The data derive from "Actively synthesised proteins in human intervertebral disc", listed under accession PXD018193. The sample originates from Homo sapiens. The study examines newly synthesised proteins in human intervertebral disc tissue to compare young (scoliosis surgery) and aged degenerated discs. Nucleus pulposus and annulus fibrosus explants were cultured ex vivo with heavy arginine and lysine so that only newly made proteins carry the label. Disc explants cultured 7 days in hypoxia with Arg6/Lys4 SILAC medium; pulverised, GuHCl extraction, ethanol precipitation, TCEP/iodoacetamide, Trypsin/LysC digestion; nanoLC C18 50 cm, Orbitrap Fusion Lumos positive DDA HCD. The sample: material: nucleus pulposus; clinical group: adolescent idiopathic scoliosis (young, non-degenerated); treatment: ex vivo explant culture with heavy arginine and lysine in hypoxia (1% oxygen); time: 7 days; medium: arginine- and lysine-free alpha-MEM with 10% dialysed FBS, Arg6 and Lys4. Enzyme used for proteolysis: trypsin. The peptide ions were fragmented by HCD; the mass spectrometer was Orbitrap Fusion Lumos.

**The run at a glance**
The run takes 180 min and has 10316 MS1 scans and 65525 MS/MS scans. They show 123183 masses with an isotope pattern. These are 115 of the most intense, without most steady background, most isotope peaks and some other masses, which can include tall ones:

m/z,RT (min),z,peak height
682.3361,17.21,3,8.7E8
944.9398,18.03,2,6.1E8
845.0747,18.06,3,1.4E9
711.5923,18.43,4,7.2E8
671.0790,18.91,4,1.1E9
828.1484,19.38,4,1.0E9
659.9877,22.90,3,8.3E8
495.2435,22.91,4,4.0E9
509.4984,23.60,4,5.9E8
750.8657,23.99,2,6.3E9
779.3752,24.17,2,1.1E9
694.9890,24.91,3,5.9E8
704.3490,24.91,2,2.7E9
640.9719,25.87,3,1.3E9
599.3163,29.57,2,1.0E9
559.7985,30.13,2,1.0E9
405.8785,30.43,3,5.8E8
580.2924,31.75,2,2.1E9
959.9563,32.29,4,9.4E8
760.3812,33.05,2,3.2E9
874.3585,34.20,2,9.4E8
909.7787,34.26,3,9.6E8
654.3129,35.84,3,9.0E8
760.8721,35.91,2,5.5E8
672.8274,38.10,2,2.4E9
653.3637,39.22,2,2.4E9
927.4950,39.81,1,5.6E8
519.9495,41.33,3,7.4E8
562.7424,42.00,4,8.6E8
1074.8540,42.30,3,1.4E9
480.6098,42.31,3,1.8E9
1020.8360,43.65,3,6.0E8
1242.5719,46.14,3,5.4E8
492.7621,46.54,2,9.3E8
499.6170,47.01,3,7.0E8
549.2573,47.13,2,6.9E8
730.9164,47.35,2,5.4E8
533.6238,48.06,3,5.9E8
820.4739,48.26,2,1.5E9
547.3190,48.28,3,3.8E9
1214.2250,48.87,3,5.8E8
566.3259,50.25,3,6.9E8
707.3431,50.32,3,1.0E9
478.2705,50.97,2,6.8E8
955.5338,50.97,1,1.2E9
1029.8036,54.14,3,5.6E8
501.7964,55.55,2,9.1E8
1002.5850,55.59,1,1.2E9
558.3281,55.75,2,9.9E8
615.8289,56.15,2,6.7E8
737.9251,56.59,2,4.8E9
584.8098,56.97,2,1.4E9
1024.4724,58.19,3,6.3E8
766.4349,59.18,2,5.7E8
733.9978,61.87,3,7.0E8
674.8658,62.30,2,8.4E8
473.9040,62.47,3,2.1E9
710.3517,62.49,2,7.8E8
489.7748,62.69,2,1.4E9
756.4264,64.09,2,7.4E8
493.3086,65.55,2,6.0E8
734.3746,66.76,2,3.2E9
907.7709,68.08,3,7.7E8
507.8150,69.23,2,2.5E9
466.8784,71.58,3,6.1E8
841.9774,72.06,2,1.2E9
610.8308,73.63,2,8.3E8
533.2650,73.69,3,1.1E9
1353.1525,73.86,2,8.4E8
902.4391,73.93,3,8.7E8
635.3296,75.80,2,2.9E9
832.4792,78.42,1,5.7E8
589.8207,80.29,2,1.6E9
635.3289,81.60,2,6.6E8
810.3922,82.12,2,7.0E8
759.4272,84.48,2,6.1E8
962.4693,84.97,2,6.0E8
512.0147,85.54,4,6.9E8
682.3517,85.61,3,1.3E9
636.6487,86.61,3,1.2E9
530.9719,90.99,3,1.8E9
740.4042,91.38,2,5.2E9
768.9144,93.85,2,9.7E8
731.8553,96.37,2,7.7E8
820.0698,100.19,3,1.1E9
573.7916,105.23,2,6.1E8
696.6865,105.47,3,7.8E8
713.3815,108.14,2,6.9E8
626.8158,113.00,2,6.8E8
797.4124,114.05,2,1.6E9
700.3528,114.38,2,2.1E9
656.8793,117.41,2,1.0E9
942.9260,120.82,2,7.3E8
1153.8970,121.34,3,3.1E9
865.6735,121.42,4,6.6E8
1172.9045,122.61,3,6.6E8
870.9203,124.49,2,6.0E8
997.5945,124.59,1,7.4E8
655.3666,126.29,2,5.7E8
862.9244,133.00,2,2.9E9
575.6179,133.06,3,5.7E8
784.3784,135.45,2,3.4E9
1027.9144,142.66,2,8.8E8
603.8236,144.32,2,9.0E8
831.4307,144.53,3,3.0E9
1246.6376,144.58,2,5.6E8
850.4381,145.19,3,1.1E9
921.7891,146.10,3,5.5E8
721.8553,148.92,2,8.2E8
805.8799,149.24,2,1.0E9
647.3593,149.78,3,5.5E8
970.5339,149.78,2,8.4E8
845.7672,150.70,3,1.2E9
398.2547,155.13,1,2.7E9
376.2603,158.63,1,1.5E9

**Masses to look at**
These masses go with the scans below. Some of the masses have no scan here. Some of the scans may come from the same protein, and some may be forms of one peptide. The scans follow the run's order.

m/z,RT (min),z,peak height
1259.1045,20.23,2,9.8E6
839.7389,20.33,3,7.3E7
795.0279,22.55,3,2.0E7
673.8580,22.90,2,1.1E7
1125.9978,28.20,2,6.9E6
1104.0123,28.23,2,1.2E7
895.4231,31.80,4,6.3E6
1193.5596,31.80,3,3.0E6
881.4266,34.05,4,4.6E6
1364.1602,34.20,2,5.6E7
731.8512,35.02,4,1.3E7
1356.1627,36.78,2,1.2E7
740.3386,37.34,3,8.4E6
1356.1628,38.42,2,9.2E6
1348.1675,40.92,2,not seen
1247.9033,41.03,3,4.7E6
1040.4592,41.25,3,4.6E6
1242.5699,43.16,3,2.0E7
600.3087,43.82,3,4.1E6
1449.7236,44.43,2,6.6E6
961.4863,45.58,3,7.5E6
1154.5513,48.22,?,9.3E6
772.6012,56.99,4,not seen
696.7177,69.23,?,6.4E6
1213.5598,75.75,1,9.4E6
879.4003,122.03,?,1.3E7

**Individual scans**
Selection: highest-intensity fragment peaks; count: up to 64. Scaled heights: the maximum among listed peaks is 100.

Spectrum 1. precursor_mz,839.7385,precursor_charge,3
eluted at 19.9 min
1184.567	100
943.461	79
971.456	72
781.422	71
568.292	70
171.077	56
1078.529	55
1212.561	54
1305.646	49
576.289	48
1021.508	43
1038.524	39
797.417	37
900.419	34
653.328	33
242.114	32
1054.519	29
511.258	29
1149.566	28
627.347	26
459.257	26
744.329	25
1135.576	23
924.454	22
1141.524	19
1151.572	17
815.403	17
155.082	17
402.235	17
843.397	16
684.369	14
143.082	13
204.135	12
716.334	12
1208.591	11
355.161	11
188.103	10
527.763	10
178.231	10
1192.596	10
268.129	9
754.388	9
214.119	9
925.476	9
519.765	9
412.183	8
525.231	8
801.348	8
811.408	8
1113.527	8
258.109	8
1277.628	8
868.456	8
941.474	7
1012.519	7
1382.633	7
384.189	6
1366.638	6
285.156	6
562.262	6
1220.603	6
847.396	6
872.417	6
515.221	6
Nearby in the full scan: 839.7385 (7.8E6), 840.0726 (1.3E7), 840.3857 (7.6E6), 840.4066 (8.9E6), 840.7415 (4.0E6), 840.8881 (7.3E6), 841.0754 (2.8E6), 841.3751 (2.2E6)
Explained peaks: 204.135 y2, 402.235 y4, 459.257 y5, 627.347 y7, 684.369 y8, 781.422 y9, 868.456 y10, 925.476 y11, 1038.524 y12, 519.765 y12++, 1135.576 y13, 568.292 y13++, 1192.596 y14, 1305.646 y15, 653.328 y15++, 515.221 b5, 744.329 b8, 843.397 b9, 900.419 b10, 971.456 b11, 1141.524 b13, 1212.561 b14, 1382.633 b16, 562.262 b13-H2O++, 716.334 a8, 815.403 a9, 872.417 a10, 943.461 a11, 1113.527 a13, 1184.567 a14, 143.082 internal P[+15.9949]G-CO, 155.082 internal GP, 171.077 internal P[+15.9949]G, 242.114 internal GAP[+15.9949], 258.109 internal P[+15.9949]GS, 268.129 internal P[+15.9949]GP, 285.156 internal GAVG, 355.161 internal P[+15.9949]GAP[+15.9949], 412.183 internal P[+15.9949]GAP[+15.9949]G, 525.231 internal P[+15.9949]GPP[+15.9949]GS
Proposed peptides:
  GDRGETGAVGAP[+15.9949]GAP[+15.9949]GPP[+15.9949]GSPGPAGPTGK (confidence 60%)
  GDRGETGAVGAP[+15.9949]GAP[+15.9949]GPPGSP[+15.9949]GPAGPTGK (confidence 5%)

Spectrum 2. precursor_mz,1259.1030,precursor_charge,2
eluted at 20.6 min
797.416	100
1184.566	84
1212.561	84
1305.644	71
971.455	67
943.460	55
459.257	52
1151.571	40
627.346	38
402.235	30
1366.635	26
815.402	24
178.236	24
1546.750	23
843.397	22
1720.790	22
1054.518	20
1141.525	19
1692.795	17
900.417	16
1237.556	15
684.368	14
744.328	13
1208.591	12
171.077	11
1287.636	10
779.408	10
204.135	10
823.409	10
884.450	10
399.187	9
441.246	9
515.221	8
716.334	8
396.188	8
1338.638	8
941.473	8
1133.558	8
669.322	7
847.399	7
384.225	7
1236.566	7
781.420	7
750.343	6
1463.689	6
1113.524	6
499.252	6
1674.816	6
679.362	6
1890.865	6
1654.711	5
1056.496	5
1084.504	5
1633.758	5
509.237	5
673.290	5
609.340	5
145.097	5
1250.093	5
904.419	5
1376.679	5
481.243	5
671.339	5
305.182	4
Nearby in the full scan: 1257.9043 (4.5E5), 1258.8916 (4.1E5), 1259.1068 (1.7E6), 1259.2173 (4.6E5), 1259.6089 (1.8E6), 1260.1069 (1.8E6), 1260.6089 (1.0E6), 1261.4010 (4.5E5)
Explained peaks: 204.135 y2, 305.182 y3, 402.235 y4, 459.257 y5, 627.346 y7, 684.368 y8, 797.416 y9, 884.450 y10, 941.473 y11, 1054.518 y12, 1151.571 y13, 1208.591 y14, 1305.644 y15, 1376.679 y16, 1546.750 y18, 1674.816 y20, 515.221 b5, 673.290 b7, 744.328 b8, 843.397 b9, 900.417 b10, 971.455 b11, 1084.504 b12, 1141.525 b13, 1212.561 b14, 1366.635 b16, 1463.689 b17, 1633.758 b19, 1720.790 b20, 1890.865 b22, 384.225 y4-H2O, 441.246 y5-H2O, 609.340 y7-H2O, 779.408 y9-H2O, 1133.558 y13-H2O, 1287.636 y15-H2O, 716.334 a8, 815.402 a9, 943.460 a11, 1113.524 a13, 1184.566 a14, 1338.638 a16, 1692.795 a20, 1250.093 p-H2O++, 171.077 internal P[+15.9949]G, 396.188 internal P[+15.9949]GAPG, 481.243 internal PAGPTG, 509.237 internal PGPP[+15.9949]GS
Proposed peptides:
  GDRGETGAVGAP[+15.9949]GAPGPP[+15.9949]GSP[+15.9949]GPAGPTGK (confidence 90%)

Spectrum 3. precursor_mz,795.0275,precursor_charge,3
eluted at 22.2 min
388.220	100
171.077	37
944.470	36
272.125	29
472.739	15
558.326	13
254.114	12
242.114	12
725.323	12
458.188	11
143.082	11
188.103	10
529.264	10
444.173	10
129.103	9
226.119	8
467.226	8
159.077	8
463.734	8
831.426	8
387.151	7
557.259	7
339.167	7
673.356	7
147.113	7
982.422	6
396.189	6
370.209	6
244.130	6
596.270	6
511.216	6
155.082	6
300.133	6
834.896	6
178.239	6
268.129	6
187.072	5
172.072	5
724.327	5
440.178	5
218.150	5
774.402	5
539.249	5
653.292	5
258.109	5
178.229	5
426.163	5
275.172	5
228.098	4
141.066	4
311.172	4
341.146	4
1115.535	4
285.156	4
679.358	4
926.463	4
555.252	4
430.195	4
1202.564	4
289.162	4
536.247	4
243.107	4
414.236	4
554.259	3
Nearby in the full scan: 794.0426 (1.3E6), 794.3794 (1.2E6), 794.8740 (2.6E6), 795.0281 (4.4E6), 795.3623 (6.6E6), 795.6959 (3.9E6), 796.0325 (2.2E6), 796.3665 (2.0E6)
Explained peaks: 147.113 y1, 218.150 y2, 275.172 y3, 388.220 y4, 558.326 y6, 673.356 y7, 774.402 y8, 831.426 y9, 944.470 y10, 472.739 y10++, 1115.535 y12, 1202.564 y13, 834.896 y19++, 187.072 b2, 458.188 b5, 982.422 b11, 129.103 y1-H2O, 370.209 y4-H2O, 926.463 y10-H2O, 463.734 y10-H2O++, 440.178 b5-H2O, 159.077 a2, 272.125 a3, 430.195 a5, 143.082 internal P[+15.9949]G-CO, 155.082 internal GP, 171.077 internal P[+15.9949]G, 172.072 internal GN, 226.119 internal GPA, 228.098 internal NP[+15.9949], 242.114 internal P[+15.9949]GA, 258.109 internal P[+15.9949]GS, 268.129 internal P[+15.9949]GP, 339.167 internal P[+15.9949]GPA, 387.151 internal P[+15.9949]GTD, 396.189 internal P[+15.9949]GPAG, 444.173 internal P[+15.9949]GTDG, 467.226 internal P[+15.9949]GPAGA, 557.259 internal P[+15.9949]GTDGI
Proposed peptides:
  GEP[+15.9949]GTP[+15.9949]GSP[+15.9949]GPAGASGNP[+15.9949]GTDGIP[+15.9949]GAK (confidence 70%)

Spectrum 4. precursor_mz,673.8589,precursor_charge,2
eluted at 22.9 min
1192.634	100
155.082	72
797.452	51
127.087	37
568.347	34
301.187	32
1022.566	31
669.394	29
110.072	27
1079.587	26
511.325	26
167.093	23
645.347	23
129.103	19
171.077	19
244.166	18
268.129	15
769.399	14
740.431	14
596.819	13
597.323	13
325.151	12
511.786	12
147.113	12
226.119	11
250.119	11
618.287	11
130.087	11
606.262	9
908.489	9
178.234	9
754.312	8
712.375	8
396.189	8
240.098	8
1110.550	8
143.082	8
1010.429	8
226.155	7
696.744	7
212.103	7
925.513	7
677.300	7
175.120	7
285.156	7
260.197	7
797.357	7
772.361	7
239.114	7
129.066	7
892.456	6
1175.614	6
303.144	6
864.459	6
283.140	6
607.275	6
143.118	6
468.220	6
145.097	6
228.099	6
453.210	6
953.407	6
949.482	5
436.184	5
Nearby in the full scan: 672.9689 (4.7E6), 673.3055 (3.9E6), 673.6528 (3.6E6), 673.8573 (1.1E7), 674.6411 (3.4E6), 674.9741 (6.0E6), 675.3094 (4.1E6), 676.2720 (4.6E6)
Explained peaks: 147.113 y1, 244.166 y2, 301.187 y3, 511.325 y5, 568.347 y6, 669.394 y7, 740.431 y8, 797.452 y9, 925.513 y10, 1022.566 y11, 511.786 y11++, 1079.587 y12, 1192.634 y13, 596.819 y13++, 645.347 y14++, 155.082 b2, 268.129 b3, 325.151 b4, 129.103 y1-H2O, 130.087 y1-NH3, 226.155 y2-H2O, 908.489 y10-NH3, 1175.614 y13-NH3, 250.119 b3-H2O, 127.087 a2, 129.066 internal GA, 143.082 internal P[+15.9949]G-CO, 171.077 internal P[+15.9949]G, 226.119 internal PQ, 283.140 internal GPQ, 396.189 internal P[+15.9949]GPQ, 453.210 internal P[+15.9949]GPQG, 597.323 y13++ isotope
Proposed peptides:
  GPP[+15.9949]GPQGATGPLGPK (confidence 90%)

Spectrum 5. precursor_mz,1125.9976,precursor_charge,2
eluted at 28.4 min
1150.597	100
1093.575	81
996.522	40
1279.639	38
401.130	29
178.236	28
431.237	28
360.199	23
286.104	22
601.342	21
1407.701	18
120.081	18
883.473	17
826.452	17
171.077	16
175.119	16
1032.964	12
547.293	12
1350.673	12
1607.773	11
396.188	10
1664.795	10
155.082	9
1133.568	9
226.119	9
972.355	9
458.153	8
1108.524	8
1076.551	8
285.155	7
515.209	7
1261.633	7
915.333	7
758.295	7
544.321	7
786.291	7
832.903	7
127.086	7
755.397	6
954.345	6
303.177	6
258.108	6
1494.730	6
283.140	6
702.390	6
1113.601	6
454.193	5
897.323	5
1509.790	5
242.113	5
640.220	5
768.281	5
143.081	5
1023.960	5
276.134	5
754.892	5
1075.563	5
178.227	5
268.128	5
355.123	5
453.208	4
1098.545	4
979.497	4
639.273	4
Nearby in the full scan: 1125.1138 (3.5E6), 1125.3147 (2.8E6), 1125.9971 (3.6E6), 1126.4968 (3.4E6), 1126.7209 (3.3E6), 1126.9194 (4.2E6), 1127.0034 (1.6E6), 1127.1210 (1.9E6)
Explained peaks: 175.119 y1, 303.177 y2, 360.199 y3, 431.237 y4, 544.321 y5, 601.342 y6, 826.452 y8, 883.473 y9, 996.522 y10, 1093.575 y11, 1150.597 y12, 1279.639 y13, 1350.673 y14, 1407.701 y15, 1494.730 y16, 1607.773 y17, 1664.795 y18, 832.903 y18++, 1032.964 y22++, 972.355 b11, 979.497 y10-NH3, 1076.551 y11-NH3, 1133.568 y12-NH3, 1261.633 y13-H2O, 1023.960 y22-H2O++, 954.345 b11-H2O, 127.086 internal GP-CO, 143.081 internal P[+15.9949]G-CO, 155.082 internal GP, 171.077 internal P[+15.9949]G, 226.119 internal PQ, 258.108 internal GP[+15.9949]S, 268.128 internal GPP[+15.9949], 283.140 internal GPQ, 286.104 internal P[+15.9949]GD, 396.188 internal P[+15.9949]GPQ, 401.130 internal P[+15.9949]GDD, 453.208 internal P[+15.9949]GPQG, 458.153 internal P[+15.9949]GDDG, 515.209 internal P[+15.9949]SGAEG
Proposed peptides:
  GEP[+15.9949]GDDGP[+15.9949]SGAEGPP[+15.9949]GPQGLAGQR (confidence 70%)

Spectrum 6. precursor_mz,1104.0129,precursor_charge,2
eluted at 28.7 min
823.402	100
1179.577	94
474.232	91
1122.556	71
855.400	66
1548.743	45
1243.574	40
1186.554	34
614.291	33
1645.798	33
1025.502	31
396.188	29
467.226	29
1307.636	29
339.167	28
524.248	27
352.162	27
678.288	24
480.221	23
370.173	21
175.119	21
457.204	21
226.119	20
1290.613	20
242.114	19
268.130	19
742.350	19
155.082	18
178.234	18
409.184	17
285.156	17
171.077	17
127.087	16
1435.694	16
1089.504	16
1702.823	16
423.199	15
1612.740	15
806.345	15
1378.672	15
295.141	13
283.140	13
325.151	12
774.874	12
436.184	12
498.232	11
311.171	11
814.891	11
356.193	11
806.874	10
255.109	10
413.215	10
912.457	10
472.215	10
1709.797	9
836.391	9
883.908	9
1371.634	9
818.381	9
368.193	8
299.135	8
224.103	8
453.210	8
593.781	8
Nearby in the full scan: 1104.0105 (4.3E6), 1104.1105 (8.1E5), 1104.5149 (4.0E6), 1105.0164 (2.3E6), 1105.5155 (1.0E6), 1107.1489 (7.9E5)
Explained peaks: 175.119 y1, 474.232 y4, 678.288 y6, 806.345 y7, 1089.504 y10, 1186.554 y11, 1243.574 y12, 1371.634 y13, 1612.740 y16, 806.874 y16++, 1709.797 y17, 855.400 y17++, 883.908 y18++, 370.173 b5, 498.232 b7, 836.391 b11, 457.204 y4-NH3, 614.291 y6-CH4SO, 742.350 y7-CH4SO, 912.457 y9-CH4SO, 1025.502 y10-CH4SO, 1122.556 y11-CH4SO, 1179.577 y12-CH4SO, 1307.636 y13-CH4SO, 1378.672 y14-CH4SO, 1435.694 y15-CH4SO, 1548.743 y16-CH4SO, 774.874 y16-CH4SO++, 1645.798 y17-CH4SO, 823.402 y17-CH4SO++, 1702.823 y18-CH4SO, 255.109 b4-H2O, 352.162 b5-H2O, 423.199 b6-H2O, 480.221 b7-H2O, 818.381 b11-H2O, 224.103 internal SGP-H2O, 226.119 internal GPA, 242.114 internal SGP, 268.130 internal GPP[+15.9949], 283.140 internal QGP, 325.151 internal GPP[+15.9949]G, 339.167 internal AGPP[+15.9949], 356.193 internal GLQG, 396.188 internal QGPP[+15.9949], 467.226 internal PP[+15.9949]GAQ, 524.248 internal PP[+15.9949]GAQG
Proposed peptides:
  GASGPAGPP[+15.9949]GAQGPP[+15.9949]GLQGM[+15.9949]P[+15.9949]GER (confidence 70%)

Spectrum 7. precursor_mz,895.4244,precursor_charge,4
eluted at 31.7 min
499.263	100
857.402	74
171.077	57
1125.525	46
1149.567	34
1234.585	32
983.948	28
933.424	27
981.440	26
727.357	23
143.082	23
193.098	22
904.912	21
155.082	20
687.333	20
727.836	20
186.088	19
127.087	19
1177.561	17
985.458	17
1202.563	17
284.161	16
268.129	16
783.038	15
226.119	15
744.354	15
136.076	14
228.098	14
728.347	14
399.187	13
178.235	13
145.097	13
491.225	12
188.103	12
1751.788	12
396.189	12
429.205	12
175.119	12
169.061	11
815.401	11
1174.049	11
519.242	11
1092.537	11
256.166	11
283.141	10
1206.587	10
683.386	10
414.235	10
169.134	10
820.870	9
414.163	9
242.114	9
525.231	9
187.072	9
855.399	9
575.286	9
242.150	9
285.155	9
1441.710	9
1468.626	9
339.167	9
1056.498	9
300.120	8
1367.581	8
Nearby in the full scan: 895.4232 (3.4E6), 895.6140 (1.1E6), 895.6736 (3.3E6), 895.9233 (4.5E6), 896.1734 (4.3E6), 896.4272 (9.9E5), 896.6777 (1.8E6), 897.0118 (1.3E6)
Explained peaks: 519.242 y5, 687.333 y7, 744.354 y8, 857.402 y9, 429.205 y9++, 985.458 y11, 186.088 b2, 1056.498 b22++, 169.061 b2-NH3, 728.347 b15-H2O++
Proposed peptides:
  GQTGEP[+15.9949]GIAGFKGEQGPKGEP[+15.9949]GP[+15.9949]AGP[+15.9949]QGAP[+15.9949]GPAGEEGK (confidence 15%)
  GQTGEP[+15.9949]GIAGFKGEQGP[+15.9949]KGEP[+15.9949]GPAGP[+15.9949]QGAP[+15.9949]GPAGEEGK (confidence 5%)
  GQTGEP[+15.9949]GIAGFKGEQGP[+15.9949]KGEP[+15.9949]GP[+15.9949]AGPQGAP[+15.9949]GPAGEEGK (confidence 5%)

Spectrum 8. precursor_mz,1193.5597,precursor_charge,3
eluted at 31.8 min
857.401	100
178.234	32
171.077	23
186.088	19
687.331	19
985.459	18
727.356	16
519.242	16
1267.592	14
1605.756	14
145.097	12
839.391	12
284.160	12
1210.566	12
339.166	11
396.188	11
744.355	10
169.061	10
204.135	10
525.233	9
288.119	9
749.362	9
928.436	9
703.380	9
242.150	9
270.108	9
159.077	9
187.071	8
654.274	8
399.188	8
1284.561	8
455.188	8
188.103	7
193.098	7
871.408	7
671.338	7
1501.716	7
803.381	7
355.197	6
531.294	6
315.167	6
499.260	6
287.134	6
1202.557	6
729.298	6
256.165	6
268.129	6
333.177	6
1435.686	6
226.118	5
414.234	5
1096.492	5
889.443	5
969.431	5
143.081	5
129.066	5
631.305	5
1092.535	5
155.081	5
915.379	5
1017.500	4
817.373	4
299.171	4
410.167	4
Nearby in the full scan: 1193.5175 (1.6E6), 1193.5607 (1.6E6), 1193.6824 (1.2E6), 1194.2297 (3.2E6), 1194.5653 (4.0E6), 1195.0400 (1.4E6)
Explained peaks: none made
Proposed peptides: none found

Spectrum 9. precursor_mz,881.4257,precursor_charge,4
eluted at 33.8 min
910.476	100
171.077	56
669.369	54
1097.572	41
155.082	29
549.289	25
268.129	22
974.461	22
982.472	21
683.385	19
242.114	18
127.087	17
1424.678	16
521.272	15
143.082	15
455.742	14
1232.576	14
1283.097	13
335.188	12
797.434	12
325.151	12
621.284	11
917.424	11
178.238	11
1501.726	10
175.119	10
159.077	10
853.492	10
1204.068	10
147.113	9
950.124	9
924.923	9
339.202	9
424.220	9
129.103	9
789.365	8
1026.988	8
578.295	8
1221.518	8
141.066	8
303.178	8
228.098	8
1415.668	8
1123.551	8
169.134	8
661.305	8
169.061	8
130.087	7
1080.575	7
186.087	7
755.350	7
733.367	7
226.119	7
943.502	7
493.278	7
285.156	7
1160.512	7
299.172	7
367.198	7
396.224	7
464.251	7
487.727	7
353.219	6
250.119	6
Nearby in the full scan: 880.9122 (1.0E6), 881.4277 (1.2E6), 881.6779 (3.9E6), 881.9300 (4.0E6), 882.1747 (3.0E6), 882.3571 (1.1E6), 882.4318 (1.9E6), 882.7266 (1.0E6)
Explained peaks: 147.113 y1, 943.502 y10, 1097.572 y12, 549.289 y12++, 1026.988 y22++, 1204.068 y26++, 1232.576 y27++, 1283.097 y28++, 1424.678 y31++, 950.124 y31+++, 982.472 y32+++, 1501.726 y33++, 1123.551 y37+++, 155.082 b2, 268.129 b3, 325.151 b4, 521.272 b6, 578.295 b7, 129.103 y1-H2O, 130.087 y1-NH3, 1415.668 y31-H2O++, 250.119 b3-H2O, 127.087 a2, 493.278 a6, 226.119 internal GPA, 242.114 internal P[+15.9949]GA, 299.172 internal AAGV, 367.198 internal P[+15.9949]GPV, 424.220 internal P[+15.9949]GPVG, 464.251 internal PP[+15.9949]GPV
Proposed peptides:
  GPP[+15.9949]GPVGPP[+15.9949]GLTGPAGEP[+15.9949]GREGSP[+15.9949]GADGPP[+15.9949]GRDGAAGVK (confidence 35%)

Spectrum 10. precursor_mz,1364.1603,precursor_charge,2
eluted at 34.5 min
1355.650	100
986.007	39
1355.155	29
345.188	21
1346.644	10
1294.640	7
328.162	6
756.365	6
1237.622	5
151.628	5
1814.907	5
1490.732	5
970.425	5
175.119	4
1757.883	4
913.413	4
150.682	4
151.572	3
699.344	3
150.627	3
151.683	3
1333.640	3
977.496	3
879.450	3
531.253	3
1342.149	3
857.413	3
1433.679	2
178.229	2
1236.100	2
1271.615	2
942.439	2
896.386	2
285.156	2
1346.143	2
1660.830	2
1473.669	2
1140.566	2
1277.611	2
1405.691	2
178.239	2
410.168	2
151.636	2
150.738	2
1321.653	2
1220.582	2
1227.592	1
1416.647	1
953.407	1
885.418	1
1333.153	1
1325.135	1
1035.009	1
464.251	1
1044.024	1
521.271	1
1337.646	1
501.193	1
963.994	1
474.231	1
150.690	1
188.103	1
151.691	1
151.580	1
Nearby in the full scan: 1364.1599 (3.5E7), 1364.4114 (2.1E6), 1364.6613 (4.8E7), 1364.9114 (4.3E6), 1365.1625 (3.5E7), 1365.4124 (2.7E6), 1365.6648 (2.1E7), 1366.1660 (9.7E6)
Explained peaks: 175.119 y1, 345.188 y3, 474.231 y4, 531.253 y5, 699.344 y7, 756.365 y8, 857.413 y9, 1140.566 y12, 1237.622 y13, 1294.640 y14, 1660.830 y18, 1757.883 y19, 879.450 y19++, 1814.907 y20, 986.007 y21++, 1236.100 y27++, 1271.615 y28++, 913.413 b10, 1433.679 b16, 328.162 y3-NH3, 1220.582 y13-NH3, 1277.611 y14-NH3, 977.496 y21-NH3++, 1035.009 y22-NH3++, 1227.592 y27-NH3++, 410.168 b5-NH3, 896.386 b10-NH3, 953.407 b11-NH3, 1416.647 b16-NH3, 1473.669 b17-NH3, 885.418 a10, 1405.691 a16, 1355.155 p-H2O++, 1355.650 p-NH3++, 464.251 internal PP[+15.9949]GPV, 501.193 internal P[+15.9949]GASGD, 521.271 internal PP[+15.9949]GPVG
Proposed peptides:
  QGAP[+15.9949]GASGDRGPP[+15.9949]GPVGPP[+15.9949]GLTGPAGEP[+15.9949]GR (confidence 65%)

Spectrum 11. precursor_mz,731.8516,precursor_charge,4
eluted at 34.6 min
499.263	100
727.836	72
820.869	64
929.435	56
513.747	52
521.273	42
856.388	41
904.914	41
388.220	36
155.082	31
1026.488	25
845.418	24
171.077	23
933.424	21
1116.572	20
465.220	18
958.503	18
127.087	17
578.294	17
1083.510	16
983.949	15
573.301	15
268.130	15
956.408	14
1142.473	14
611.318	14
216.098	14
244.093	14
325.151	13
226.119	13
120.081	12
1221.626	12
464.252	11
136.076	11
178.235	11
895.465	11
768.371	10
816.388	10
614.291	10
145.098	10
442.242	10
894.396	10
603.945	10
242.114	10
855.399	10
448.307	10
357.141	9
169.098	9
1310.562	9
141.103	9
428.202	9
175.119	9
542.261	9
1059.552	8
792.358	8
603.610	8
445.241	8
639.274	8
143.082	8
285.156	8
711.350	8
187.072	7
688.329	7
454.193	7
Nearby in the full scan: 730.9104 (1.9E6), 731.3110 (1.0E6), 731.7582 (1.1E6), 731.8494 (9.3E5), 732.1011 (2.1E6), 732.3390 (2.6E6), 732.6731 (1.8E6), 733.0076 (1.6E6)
Explained peaks: 175.119 y1, 442.242 y4, 499.263 y5, 614.291 y6, 855.399 y9, 428.202 y9++, 727.836 y15++, 792.358 y16++, 820.869 y17++, 856.388 y18++, 904.914 y19++, 603.610 y19+++, 933.424 y20++, 983.949 y21++, 155.082 b2, 268.130 b3, 325.151 b4, 521.273 b6, 578.294 b7, 845.418 b10, 958.503 b11, 1059.552 b12, 1116.572 b13, 1026.488 b23-H2O++, 1083.510 b24-NH3++, 127.087 a2, 141.103 internal PA-CO, 143.082 internal P[+15.9949]G-CO, 169.098 internal PA, 171.077 internal P[+15.9949]G, 187.072 internal GE, 226.119 internal GPA, 242.114 internal P[+15.9949]GA, 244.093 internal GAD, 357.141 internal GEP[+15.9949]G, 464.252 internal PP[+15.9949]GPV, 603.945 y19+++ isotope
Proposed peptides:
  GPP[+15.9949]GPVGPP[+15.9949]GLTGPAGEP[+15.9949]GREGSP[+15.9949]GADGPP[+15.9949]GR (confidence 60%)

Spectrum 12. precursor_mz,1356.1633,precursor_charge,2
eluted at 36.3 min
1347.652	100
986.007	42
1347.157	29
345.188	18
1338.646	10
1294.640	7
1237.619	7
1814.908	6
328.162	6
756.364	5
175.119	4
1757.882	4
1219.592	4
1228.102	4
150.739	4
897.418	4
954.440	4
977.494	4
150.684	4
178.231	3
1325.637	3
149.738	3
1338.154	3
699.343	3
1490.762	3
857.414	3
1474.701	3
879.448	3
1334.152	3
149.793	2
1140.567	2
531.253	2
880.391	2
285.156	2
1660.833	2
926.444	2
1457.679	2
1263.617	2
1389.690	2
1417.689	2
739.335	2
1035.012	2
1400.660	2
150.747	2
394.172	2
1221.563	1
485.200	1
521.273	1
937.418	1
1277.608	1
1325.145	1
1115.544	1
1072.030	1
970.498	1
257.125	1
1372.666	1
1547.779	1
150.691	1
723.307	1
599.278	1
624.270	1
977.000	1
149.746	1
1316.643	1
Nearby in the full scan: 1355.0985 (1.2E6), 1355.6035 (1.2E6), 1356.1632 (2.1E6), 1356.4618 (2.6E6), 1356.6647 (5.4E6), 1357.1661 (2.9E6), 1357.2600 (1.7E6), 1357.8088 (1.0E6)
Explained peaks: 175.119 y1, 345.188 y3, 531.253 y5, 699.343 y7, 756.364 y8, 857.414 y9, 970.498 y10, 1140.567 y12, 1237.619 y13, 1294.640 y14, 1490.762 y16, 1547.779 y17, 1660.833 y18, 1757.882 y19, 879.448 y19++, 1814.908 y20, 986.007 y21++, 1072.030 y23++, 1115.544 y24++, 1228.102 y27++, 1263.617 y28++, 257.125 b3, 897.418 b10, 954.440 b11, 1221.563 b14, 1417.689 b16, 1474.701 b17, 328.162 y3-NH3, 739.335 y8-NH3, 1277.608 y14-NH3, 977.000 y21-H2O++, 977.494 y21-NH3++, 1035.012 y22-NH3++, 394.172 b5-NH3, 723.307 b9-H2O, 880.391 b10-NH3, 937.418 b11-NH3, 1400.660 b16-NH3, 1457.679 b17-NH3, 926.444 a11, 1389.690 a16, 1347.157 p-H2O++, 1347.652 p-NH3++, 485.200 internal PGASGD, 521.273 internal PP[+15.9949]GPVG
Proposed peptides:
  QGAPGASGDRGPP[+15.9949]GPVGPP[+15.9949]GLTGPAGEP[+15.9949]GR (confidence 75%)

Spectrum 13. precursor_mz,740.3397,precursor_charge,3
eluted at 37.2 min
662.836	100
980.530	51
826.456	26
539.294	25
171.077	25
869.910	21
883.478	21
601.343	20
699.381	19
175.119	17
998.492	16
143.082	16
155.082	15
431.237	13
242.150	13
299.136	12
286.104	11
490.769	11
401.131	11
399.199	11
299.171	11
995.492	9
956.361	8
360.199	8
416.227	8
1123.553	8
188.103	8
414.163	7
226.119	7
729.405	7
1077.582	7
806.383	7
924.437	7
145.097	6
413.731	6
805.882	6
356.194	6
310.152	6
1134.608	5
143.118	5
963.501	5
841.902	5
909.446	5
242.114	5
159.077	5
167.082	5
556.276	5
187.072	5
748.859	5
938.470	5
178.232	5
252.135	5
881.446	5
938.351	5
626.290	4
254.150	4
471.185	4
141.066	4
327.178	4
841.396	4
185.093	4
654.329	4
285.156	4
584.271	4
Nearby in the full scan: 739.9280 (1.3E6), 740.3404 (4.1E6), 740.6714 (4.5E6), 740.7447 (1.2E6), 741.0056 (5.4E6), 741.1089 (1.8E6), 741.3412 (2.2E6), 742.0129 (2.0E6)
Explained peaks: 175.119 y1, 360.199 y3, 431.237 y4, 601.343 y6, 729.405 y7, 826.456 y8, 413.731 y8++, 883.478 y9, 980.530 y10, 490.769 y10++, 1077.582 y11, 539.294 y11++, 1134.608 y12, 187.072 b2, 956.361 b11, 963.501 y10-NH3, 938.351 b11-H2O, 159.077 a2, 242.114 internal GPS, 242.150 internal GLA, 252.135 internal GPP, 286.104 internal P[+15.9949]GD, 299.136 internal GPSG, 299.171 internal QGL, 401.131 internal P[+15.9949]GDD
Proposed peptides:
  GEP[+15.9949]GDDGPSGAEGPPGPQGLAGQR (confidence 70%)
  GEPGDDGP[+15.9949]SGAEGPPGPQGLAGQR (confidence 5%)

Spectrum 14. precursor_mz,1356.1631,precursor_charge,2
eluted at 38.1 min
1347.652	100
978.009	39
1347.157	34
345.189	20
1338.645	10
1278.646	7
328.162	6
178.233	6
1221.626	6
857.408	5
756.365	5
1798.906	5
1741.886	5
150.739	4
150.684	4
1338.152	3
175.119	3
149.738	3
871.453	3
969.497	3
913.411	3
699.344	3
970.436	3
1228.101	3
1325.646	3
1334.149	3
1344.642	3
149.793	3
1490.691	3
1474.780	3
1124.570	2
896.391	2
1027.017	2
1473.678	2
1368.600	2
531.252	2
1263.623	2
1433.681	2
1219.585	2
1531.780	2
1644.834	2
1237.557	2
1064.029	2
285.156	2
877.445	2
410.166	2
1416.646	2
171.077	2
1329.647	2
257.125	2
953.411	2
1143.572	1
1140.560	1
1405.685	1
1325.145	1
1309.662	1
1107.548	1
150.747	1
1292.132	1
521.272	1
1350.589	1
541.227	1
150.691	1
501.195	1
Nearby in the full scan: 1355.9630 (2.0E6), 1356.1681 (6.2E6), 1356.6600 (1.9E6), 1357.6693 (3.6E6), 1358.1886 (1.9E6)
Explained peaks: 175.119 y1, 345.189 y3, 531.252 y5, 699.344 y7, 756.365 y8, 857.408 y9, 1124.570 y12, 1221.626 y13, 1278.646 y14, 1474.780 y16, 1531.780 y17, 1644.834 y18, 1741.886 y19, 871.453 y19++, 1798.906 y20, 978.009 y21++, 1064.029 y23++, 1107.548 y24++, 1228.101 y27++, 1263.623 y28++, 1292.132 y29++, 257.125 b3, 913.411 b10, 970.436 b11, 1237.557 b14, 1433.681 b16, 1490.691 b17, 328.162 y3-NH3, 969.497 y21-NH3++, 1027.017 y22-NH3++, 1219.585 y27-NH3++, 410.166 b5-NH3, 896.391 b10-NH3, 953.411 b11-NH3, 1416.646 b16-NH3, 1473.678 b17-NH3, 1405.685 a16, 1347.157 p-H2O++, 1347.652 p-NH3++, 171.077 internal P[+15.9949]G, 501.195 internal P[+15.9949]GASGD, 521.272 internal PP[+15.9949]GPVG
Proposed peptides:
  QGAP[+15.9949]GASGDRGPP[+15.9949]GPVGPPGLTGPAGEP[+15.9949]GR (confidence 70%)

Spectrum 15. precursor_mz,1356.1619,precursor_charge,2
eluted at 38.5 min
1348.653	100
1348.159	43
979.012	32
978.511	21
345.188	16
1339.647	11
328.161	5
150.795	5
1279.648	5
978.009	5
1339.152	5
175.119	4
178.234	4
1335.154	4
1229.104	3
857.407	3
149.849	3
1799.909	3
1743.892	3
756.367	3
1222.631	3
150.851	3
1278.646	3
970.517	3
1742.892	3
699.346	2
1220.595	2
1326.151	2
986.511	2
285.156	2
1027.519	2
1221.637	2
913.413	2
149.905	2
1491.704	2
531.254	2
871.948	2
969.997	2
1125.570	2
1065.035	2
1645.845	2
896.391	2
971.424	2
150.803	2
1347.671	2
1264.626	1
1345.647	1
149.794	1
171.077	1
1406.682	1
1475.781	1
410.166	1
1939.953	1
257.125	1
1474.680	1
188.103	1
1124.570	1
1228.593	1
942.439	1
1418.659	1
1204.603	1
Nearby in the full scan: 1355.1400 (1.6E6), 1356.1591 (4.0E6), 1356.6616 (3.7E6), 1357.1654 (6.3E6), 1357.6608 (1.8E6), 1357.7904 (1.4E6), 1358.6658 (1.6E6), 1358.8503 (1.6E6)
Explained peaks: 175.119 y1, 345.188 y3, 531.254 y5, 699.346 y7, 756.367 y8, 857.407 y9, 1027.519 y11, 1124.570 y12, 1278.646 y14, 978.009 y21++, 257.125 b3, 913.413 b10, 328.161 y3-NH3, 1204.603 y13-NH3, 410.166 b5-NH3, 896.391 b10-NH3
Proposed peptides:
  QGAP[+15.9949]GASGDRGPP[+15.9949]GPVGPPGLTGPAGEP[+15.9949]GR (confidence 35%)

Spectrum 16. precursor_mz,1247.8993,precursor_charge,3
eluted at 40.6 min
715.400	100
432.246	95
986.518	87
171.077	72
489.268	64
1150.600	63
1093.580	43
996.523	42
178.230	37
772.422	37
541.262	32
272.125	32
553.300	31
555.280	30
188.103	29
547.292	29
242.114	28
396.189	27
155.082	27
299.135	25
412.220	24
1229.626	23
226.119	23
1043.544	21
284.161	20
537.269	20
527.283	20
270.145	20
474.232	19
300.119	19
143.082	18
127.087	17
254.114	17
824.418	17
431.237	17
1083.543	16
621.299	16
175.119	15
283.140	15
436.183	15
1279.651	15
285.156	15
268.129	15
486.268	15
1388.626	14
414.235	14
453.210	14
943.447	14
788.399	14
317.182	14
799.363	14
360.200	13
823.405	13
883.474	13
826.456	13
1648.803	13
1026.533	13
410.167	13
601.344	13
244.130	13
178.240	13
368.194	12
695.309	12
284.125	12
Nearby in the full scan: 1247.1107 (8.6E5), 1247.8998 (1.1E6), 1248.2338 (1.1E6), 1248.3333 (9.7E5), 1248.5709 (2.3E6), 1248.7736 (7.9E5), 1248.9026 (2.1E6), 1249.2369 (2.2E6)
Explained peaks: 175.119 y1, 360.200 y3, 431.237 y4, 601.344 y6, 826.456 y8, 883.474 y9, 996.523 y10, 1093.580 y11, 547.292 y11++, 1150.600 y12, 1279.651 y13, 1648.803 y18, 541.262 b6, 410.167 b5-H2O, 242.114 internal GP[+15.9949]A, 268.129 internal GPP[+15.9949], 283.140 internal GPQ, 284.125 internal GP[+15.9949]P[+15.9949], 284.161 internal P[+15.9949]GL, 299.135 internal QGP[+15.9949], 300.119 internal GEP[+15.9949], 396.189 internal P[+15.9949]GPQ, 412.220 internal P[+15.9949]GLQ, 453.210 internal P[+15.9949]GPQG
Proposed peptides:
  AGEP[+15.9949]GLQGP[+15.9949]AGP[+15.9949]P[+15.9949]GEKGEP[+15.9949]GDDGPSGAEGPP[+15.9949]GPQGLAGQR (confidence 20%)
  AGEP[+15.9949]GLQGPAGP[+15.9949]P[+15.9949]GEKGEP[+15.9949]GDDGP[+15.9949]SGAEGPP[+15.9949]GPQGLAGQR (confidence 10%)
  AGEP[+15.9949]GLQGP[+15.9949]AGPP[+15.9949]GEKGEP[+15.9949]GDDGP[+15.9949]SGAEGPP[+15.9949]GPQGLAGQR (confidence 5%)

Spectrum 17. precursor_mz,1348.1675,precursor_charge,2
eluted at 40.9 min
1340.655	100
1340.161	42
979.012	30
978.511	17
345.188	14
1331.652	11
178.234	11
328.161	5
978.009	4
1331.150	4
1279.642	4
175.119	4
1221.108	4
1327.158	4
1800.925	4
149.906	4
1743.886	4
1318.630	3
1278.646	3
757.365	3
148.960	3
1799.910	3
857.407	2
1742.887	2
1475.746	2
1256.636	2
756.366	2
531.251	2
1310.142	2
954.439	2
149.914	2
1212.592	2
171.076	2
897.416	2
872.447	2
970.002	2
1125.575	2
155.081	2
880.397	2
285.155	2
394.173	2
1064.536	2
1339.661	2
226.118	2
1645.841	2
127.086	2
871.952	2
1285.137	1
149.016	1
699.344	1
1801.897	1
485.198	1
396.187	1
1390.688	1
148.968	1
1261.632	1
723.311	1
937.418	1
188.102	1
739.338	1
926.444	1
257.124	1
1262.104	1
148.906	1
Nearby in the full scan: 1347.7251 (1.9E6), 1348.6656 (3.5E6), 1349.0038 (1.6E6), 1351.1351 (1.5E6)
Explained peaks: 175.119 y1, 345.188 y3, 531.251 y5, 699.344 y7, 756.366 y8, 857.407 y9, 1278.646 y14, 978.009 y21++, 257.124 b3, 897.416 b10, 954.439 b11, 328.161 y3-NH3, 739.338 y8-NH3, 394.173 b5-NH3, 723.311 b9-H2O, 880.397 b10-NH3, 937.418 b11-NH3, 926.444 a11, 1339.661 p-NH3++, 1279.642 y14 isotope
Proposed peptides:
  QGAPGASGDRGPP[+15.9949]GPVGPPGLTGPAGEP[+15.9949]GR (confidence 35%)

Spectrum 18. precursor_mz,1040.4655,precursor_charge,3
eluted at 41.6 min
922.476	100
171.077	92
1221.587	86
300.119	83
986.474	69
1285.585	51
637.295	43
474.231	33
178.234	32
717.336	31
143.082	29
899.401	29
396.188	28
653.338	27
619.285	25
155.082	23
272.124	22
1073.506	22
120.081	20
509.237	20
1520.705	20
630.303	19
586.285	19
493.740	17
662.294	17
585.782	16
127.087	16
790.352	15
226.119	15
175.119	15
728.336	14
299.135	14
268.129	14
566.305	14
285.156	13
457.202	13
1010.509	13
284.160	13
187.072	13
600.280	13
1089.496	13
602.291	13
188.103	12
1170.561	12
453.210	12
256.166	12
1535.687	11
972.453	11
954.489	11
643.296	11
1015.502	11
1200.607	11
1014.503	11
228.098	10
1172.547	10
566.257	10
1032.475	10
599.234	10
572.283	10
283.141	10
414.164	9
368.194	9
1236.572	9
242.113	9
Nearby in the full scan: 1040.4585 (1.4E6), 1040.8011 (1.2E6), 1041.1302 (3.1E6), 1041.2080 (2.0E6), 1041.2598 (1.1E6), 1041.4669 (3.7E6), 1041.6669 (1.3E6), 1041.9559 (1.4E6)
Explained peaks: 175.119 y1, 630.303 y6, 717.336 y7, 986.474 y10, 493.740 y10++, 1172.547 y12, 1285.585 y13, 643.296 y13++, 155.082 b2, 268.129 b3, 509.237 b6, 566.257 b7, 637.295 b8, 1032.475 b12, 1089.496 b13, 1236.572 b14, 1535.687 b17, 566.305 y6-CH4SO, 653.338 y7-CH4SO, 922.476 y10-CH4SO, 1221.587 y13-CH4SO, 1520.705 y16-CH4SO, 619.285 b8-H2O, 127.087 a2, 242.113 internal GP[+15.9949]A, 283.141 internal GPQ, 299.135 internal GP[+15.9949]AG, 300.119 internal P[+15.9949]GE, 396.188 internal P[+15.9949]GPQ, 414.164 internal NP[+15.9949]GE, 453.210 internal P[+15.9949]GPQG, 599.234 internal P[+15.9949]GEP[+15.9949]GE, 600.280 internal P[+15.9949]GPQGF, 120.081 immonium F
Proposed peptides:
  GPP[+15.9949]GP[+15.9949]AGAP[+15.9949]GPQGFQGNP[+15.9949]GEP[+15.9949]GEP[+15.9949]GVSGPM[+15.9949]GPR (confidence 20%)
  GP[+15.9949]P[+15.9949]GPAGAP[+15.9949]GPQGFQGNP[+15.9949]GEP[+15.9949]GEP[+15.9949]GVSGPM[+15.9949]GPR (confidence 10%)

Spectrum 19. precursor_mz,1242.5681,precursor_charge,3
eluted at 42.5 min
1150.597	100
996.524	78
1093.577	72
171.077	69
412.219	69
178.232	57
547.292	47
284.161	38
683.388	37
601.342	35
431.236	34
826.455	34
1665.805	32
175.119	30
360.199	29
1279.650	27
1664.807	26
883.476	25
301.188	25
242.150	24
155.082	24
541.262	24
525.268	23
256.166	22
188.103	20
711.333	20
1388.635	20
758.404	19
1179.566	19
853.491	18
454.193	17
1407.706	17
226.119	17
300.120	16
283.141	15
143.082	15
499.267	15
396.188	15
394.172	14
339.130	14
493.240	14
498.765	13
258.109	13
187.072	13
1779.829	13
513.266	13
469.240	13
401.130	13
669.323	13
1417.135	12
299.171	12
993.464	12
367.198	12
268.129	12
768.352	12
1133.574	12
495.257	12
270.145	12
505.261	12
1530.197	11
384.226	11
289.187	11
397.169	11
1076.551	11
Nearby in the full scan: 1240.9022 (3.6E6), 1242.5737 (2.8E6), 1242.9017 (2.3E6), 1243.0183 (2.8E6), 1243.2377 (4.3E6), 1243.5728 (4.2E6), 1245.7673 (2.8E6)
Explained peaks: 175.119 y1, 360.199 y3, 431.236 y4, 601.342 y6, 826.455 y8, 883.476 y9, 996.524 y10, 498.765 y10++, 1093.577 y11, 547.292 y11++, 1150.597 y12, 1279.650 y13, 1407.706 y15, 1664.807 y18, 1779.829 y19, 258.109 b3, 541.262 b6, 669.323 b7, 1076.551 y11-NH3, 1133.574 y12-NH3, 513.266 a6, 143.082 internal P[+15.9949]G-CO, 155.082 internal GP, 171.077 internal P[+15.9949]G, 187.072 internal GE, 226.119 internal PQ, 242.150 internal LQ, 268.129 internal GPP[+15.9949], 283.141 internal QGP, 284.161 internal P[+15.9949]GL, 299.171 internal GLQ, 300.120 internal GEP[+15.9949], 396.188 internal P[+15.9949]GPQ, 397.169 internal PP[+15.9949]GE, 401.130 internal P[+15.9949]GDD, 412.219 internal P[+15.9949]GLQ, 469.240 internal P[+15.9949]GLQG, 493.240 internal PP[+15.9949]GPQ, 525.268 internal PP[+15.9949]GEK, 499.267 y10++ isotope, 1665.805 y18 isotope
Proposed peptides:
  AGEP[+15.9949]GLQGPAGPP[+15.9949]GEKGEP[+15.9949]GDDGP[+15.9949]SGAEGPP[+15.9949]GPQGLAGQR (confidence 25%)

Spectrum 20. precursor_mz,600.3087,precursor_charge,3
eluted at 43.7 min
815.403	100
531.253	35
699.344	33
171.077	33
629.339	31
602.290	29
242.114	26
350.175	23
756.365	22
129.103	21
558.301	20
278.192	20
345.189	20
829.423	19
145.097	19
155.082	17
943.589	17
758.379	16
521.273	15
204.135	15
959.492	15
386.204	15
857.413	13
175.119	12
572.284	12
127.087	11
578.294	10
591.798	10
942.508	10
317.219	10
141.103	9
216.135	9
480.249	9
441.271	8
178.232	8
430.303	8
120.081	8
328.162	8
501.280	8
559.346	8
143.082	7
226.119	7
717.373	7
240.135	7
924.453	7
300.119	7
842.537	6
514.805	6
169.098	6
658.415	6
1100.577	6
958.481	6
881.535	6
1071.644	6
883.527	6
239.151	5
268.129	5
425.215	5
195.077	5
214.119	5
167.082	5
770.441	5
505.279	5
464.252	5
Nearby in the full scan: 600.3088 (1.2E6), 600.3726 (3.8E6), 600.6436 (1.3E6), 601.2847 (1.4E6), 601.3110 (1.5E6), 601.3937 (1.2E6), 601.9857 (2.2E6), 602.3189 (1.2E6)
Explained peaks: 175.119 y1, 345.189 y3, 531.253 y5, 602.290 y6, 699.344 y7, 350.175 y7++, 756.365 y8, 857.413 y9, 155.082 b2, 268.129 b3, 521.273 b6, 578.294 b7, 829.423 b10, 942.508 b11, 1100.577 b13, 328.162 y3-NH3, 127.087 a2, 240.135 a3, 226.119 internal GPA, 300.119 internal GEP[+15.9949], 464.252 internal PP[+15.9949]GPV, 505.279 internal PVGPPG
Proposed peptides:
  GPP[+15.9949]GPVGPPGLTGPAGEP[+15.9949]GR (confidence 65%)

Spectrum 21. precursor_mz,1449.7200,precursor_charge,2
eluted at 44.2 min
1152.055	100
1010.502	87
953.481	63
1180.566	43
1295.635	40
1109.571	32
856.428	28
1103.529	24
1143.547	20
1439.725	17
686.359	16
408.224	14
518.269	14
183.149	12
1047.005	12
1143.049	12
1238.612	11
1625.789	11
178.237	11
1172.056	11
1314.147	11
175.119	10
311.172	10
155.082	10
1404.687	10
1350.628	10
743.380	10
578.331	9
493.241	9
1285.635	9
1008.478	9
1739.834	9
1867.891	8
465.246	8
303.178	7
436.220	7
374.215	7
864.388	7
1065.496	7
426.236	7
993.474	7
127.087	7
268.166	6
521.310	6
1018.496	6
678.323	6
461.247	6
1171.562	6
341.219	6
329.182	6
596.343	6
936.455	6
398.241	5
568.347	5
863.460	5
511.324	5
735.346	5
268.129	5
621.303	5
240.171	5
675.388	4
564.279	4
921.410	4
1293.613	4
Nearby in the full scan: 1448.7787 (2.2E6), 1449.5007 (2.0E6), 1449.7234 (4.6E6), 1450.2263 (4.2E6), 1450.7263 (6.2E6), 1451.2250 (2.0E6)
Explained peaks: none made
Proposed peptides: none found

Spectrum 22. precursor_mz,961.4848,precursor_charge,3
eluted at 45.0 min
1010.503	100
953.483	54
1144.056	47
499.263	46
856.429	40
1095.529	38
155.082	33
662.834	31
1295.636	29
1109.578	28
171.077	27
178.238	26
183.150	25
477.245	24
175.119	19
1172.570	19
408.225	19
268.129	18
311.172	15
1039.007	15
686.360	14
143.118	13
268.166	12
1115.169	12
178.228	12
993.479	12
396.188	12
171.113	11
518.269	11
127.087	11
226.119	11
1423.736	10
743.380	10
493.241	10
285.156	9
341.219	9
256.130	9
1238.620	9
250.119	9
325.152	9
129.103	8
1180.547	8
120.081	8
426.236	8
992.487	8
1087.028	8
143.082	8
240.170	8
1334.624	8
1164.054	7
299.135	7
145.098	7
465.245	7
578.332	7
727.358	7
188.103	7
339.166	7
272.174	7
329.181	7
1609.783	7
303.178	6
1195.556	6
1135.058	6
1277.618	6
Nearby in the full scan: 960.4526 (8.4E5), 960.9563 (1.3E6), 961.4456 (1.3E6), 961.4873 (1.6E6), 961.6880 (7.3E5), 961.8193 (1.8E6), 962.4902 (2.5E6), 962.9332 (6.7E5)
Explained peaks: 175.119 y1, 303.178 y3, 518.269 y6, 686.360 y8, 743.380 y9, 856.429 y10, 953.483 y11, 477.245 y11++, 1010.503 y12, 1109.578 y13, 1238.620 y14, 1295.636 y15, 1423.736 y16, 1609.783 y18, 1039.007 y24++, 1095.529 y25++, 1144.056 y26++, 1172.570 y27++, 171.113 b2, 329.181 b4, 426.236 b5, 992.487 y12-H2O, 993.479 y12-NH3, 1087.028 y25-NH3++, 1135.058 y26-H2O++, 1164.054 y27-NH3++, 311.172 b4-H2O, 408.225 b5-H2O, 578.332 b7-H2O, 143.118 a2, 127.087 internal GP-CO, 143.082 internal P[+15.9949]G-CO, 155.082 internal GP, 171.077 internal P[+15.9949]G, 226.119 internal GPA, 256.130 internal TGP, 268.129 internal GPP[+15.9949], 268.166 internal GPI, 325.152 internal GPP[+15.9949]G, 339.166 internal P[+15.9949]GPA, 396.188 internal P[+15.9949]GPAG, 493.241 internal PP[+15.9949]GPAG
Proposed peptides:
  GLTGPIGPP[+15.9949]GPAGANGEKGEVGPP[+15.9949]GPAGSAGAR (confidence 90%)

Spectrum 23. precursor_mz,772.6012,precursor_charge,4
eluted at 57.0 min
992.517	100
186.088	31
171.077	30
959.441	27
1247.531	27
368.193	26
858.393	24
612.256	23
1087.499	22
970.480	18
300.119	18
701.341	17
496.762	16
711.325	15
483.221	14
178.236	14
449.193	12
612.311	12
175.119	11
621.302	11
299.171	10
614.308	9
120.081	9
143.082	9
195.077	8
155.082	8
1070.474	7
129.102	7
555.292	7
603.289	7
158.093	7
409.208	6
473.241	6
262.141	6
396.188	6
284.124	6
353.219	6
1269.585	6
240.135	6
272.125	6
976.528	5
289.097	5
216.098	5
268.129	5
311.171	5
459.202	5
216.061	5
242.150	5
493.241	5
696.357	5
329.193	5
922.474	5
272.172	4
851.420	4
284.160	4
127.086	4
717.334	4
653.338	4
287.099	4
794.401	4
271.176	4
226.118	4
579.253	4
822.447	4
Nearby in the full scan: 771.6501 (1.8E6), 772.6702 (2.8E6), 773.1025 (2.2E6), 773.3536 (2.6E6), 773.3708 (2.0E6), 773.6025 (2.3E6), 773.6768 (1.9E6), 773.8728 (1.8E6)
Explained peaks: 175.119 y1, 272.172 y2, 329.193 y3, 614.308 y6, 701.341 y7, 970.480 y10, 1269.585 y13, 155.082 b2, 268.129 b3, 493.241 b6, 621.302 b8, 158.093 y1-NH3, 603.289 b8-H2O, 127.086 a2, 240.135 a3, 120.081 immonium F
Proposed peptides:
  GPP[+15.9949]GPAGAP[+15.9949]GP[+15.9949]QGFQGNPGEP[+15.9949]GEP[+15.9949]GVSGPMGPR (confidence 25%)
  GP[+15.9949]PGPAGAP[+15.9949]GPQGFQGNP[+15.9949]GEP[+15.9949]GEP[+15.9949]GVSGPMGPR (confidence 10%)

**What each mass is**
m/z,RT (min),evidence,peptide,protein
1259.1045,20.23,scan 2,GDRGETGAVGAP[+15.9949]GAPGPP[+15.9949]GSP[+15.9949]GPAGPTGK,COL2A1
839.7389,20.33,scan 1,GDRGETGAVGAP[+15.9949]GAP[+15.9949]GPP[+15.9949]GSPGPAGPTGK (uncertain),"COL2A1, if the peptide is right"
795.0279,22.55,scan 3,GEP[+15.9949]GTP[+15.9949]GSP[+15.9949]GPAGASGNP[+15.9949]GTDGIP[+15.9949]GAK (uncertain),"COL2A1, if the peptide is right"
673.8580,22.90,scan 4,GPP[+15.9949]GPQGATGPLGPK,COL2A1
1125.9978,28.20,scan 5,GEP[+15.9949]GDDGP[+15.9949]SGAEGPP[+15.9949]GPQGLAGQR (uncertain),"COL2A1, if the peptide is right"
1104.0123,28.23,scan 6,GASGPAGPP[+15.9949]GAQGPP[+15.9949]GLQGM[+15.9949]P[+15.9949]GER (uncertain),"COL2A1, if the peptide is right"
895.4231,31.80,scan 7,GQTGEP[+15.9949]GIAGFKGEQGPKGEP[+15.9949]GP[+15.9949]AGP[+15.9949]QGAP[+15.9949]GPAGEEGK (only a guess),"COL2A1, if the peptide is right"
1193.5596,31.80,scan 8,no label,-
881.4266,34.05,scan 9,GPP[+15.9949]GPVGPP[+15.9949]GLTGPAGEP[+15.9949]GREGSP[+15.9949]GADGPP[+15.9949]GRDGAAGVK (only a guess),"COL2A1, if the peptide is right"
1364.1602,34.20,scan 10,QGAP[+15.9949]GASGDRGPP[+15.9949]GPVGPP[+15.9949]GLTGPAGEP[+15.9949]GR (uncertain),"COL2A1, if the peptide is right"
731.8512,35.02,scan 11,GPP[+15.9949]GPVGPP[+15.9949]GLTGPAGEP[+15.9949]GREGSP[+15.9949]GADGPP[+15.9949]GR (uncertain),"COL2A1, if the peptide is right"
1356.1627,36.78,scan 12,QGAPGASGDRGPP[+15.9949]GPVGPP[+15.9949]GLTGPAGEP[+15.9949]GR (uncertain),"COL2A1, if the peptide is right"
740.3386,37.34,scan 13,GEP[+15.9949]GDDGPSGAEGPPGPQGLAGQR (uncertain),"COL2A1, if the peptide is right"
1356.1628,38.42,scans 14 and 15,QGAP[+15.9949]GASGDRGPP[+15.9949]GPVGPPGLTGPAGEP[+15.9949]GR (uncertain),"COL2A1, if the peptide is right"
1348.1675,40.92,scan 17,QGAPGASGDRGPP[+15.9949]GPVGPPGLTGPAGEP[+15.9949]GR (only a guess),"COL2A1, if the peptide is right"
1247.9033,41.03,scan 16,AGEP[+15.9949]GLQGP[+15.9949]AGP[+15.9949]P[+15.9949]GEKGEP[+15.9949]GDDGPSGAEGPP[+15.9949]GPQGLAGQR (only a guess),"COL2A1, if the peptide is right"
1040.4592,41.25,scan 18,GPP[+15.9949]GP[+15.9949]AGAP[+15.9949]GPQGFQGNP[+15.9949]GEP[+15.9949]GEP[+15.9949]GVSGPM[+15.9949]GPR (only a guess),"COL2A1, if the peptide is right"
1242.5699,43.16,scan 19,AGEP[+15.9949]GLQGPAGPP[+15.9949]GEKGEP[+15.9949]GDDGP[+15.9949]SGAEGPP[+15.9949]GPQGLAGQR (only a guess),"COL2A1, if the peptide is right"
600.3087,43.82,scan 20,GPP[+15.9949]GPVGPPGLTGPAGEP[+15.9949]GR (uncertain),"COL2A1, if the peptide is right"
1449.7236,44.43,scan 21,no label,-
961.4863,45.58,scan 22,GLTGPIGPP[+15.9949]GPAGANGEKGEVGPP[+15.9949]GPAGSAGAR,COL2A1
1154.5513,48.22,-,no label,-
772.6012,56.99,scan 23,GPP[+15.9949]GPAGAP[+15.9949]GP[+15.9949]QGFQGNPGEP[+15.9949]GEP[+15.9949]GVSGPMGPR (only a guess),"COL2A1, if the peptide is right"
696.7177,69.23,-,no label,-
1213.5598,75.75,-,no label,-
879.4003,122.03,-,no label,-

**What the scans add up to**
- Scans 2, 4 and 22: 3 peptides of Collagen alpha-1(II) chain (COL2A1, P02458). These scans cover residues 438-452, 786-818 and 1056-1084 of its 1487 residues. Scans 1, 3, 5, 6, 7, 9, 10, 11, 12, 13, 14, 15, 16, 17, 18, 19, 20 and 23 may belong here too.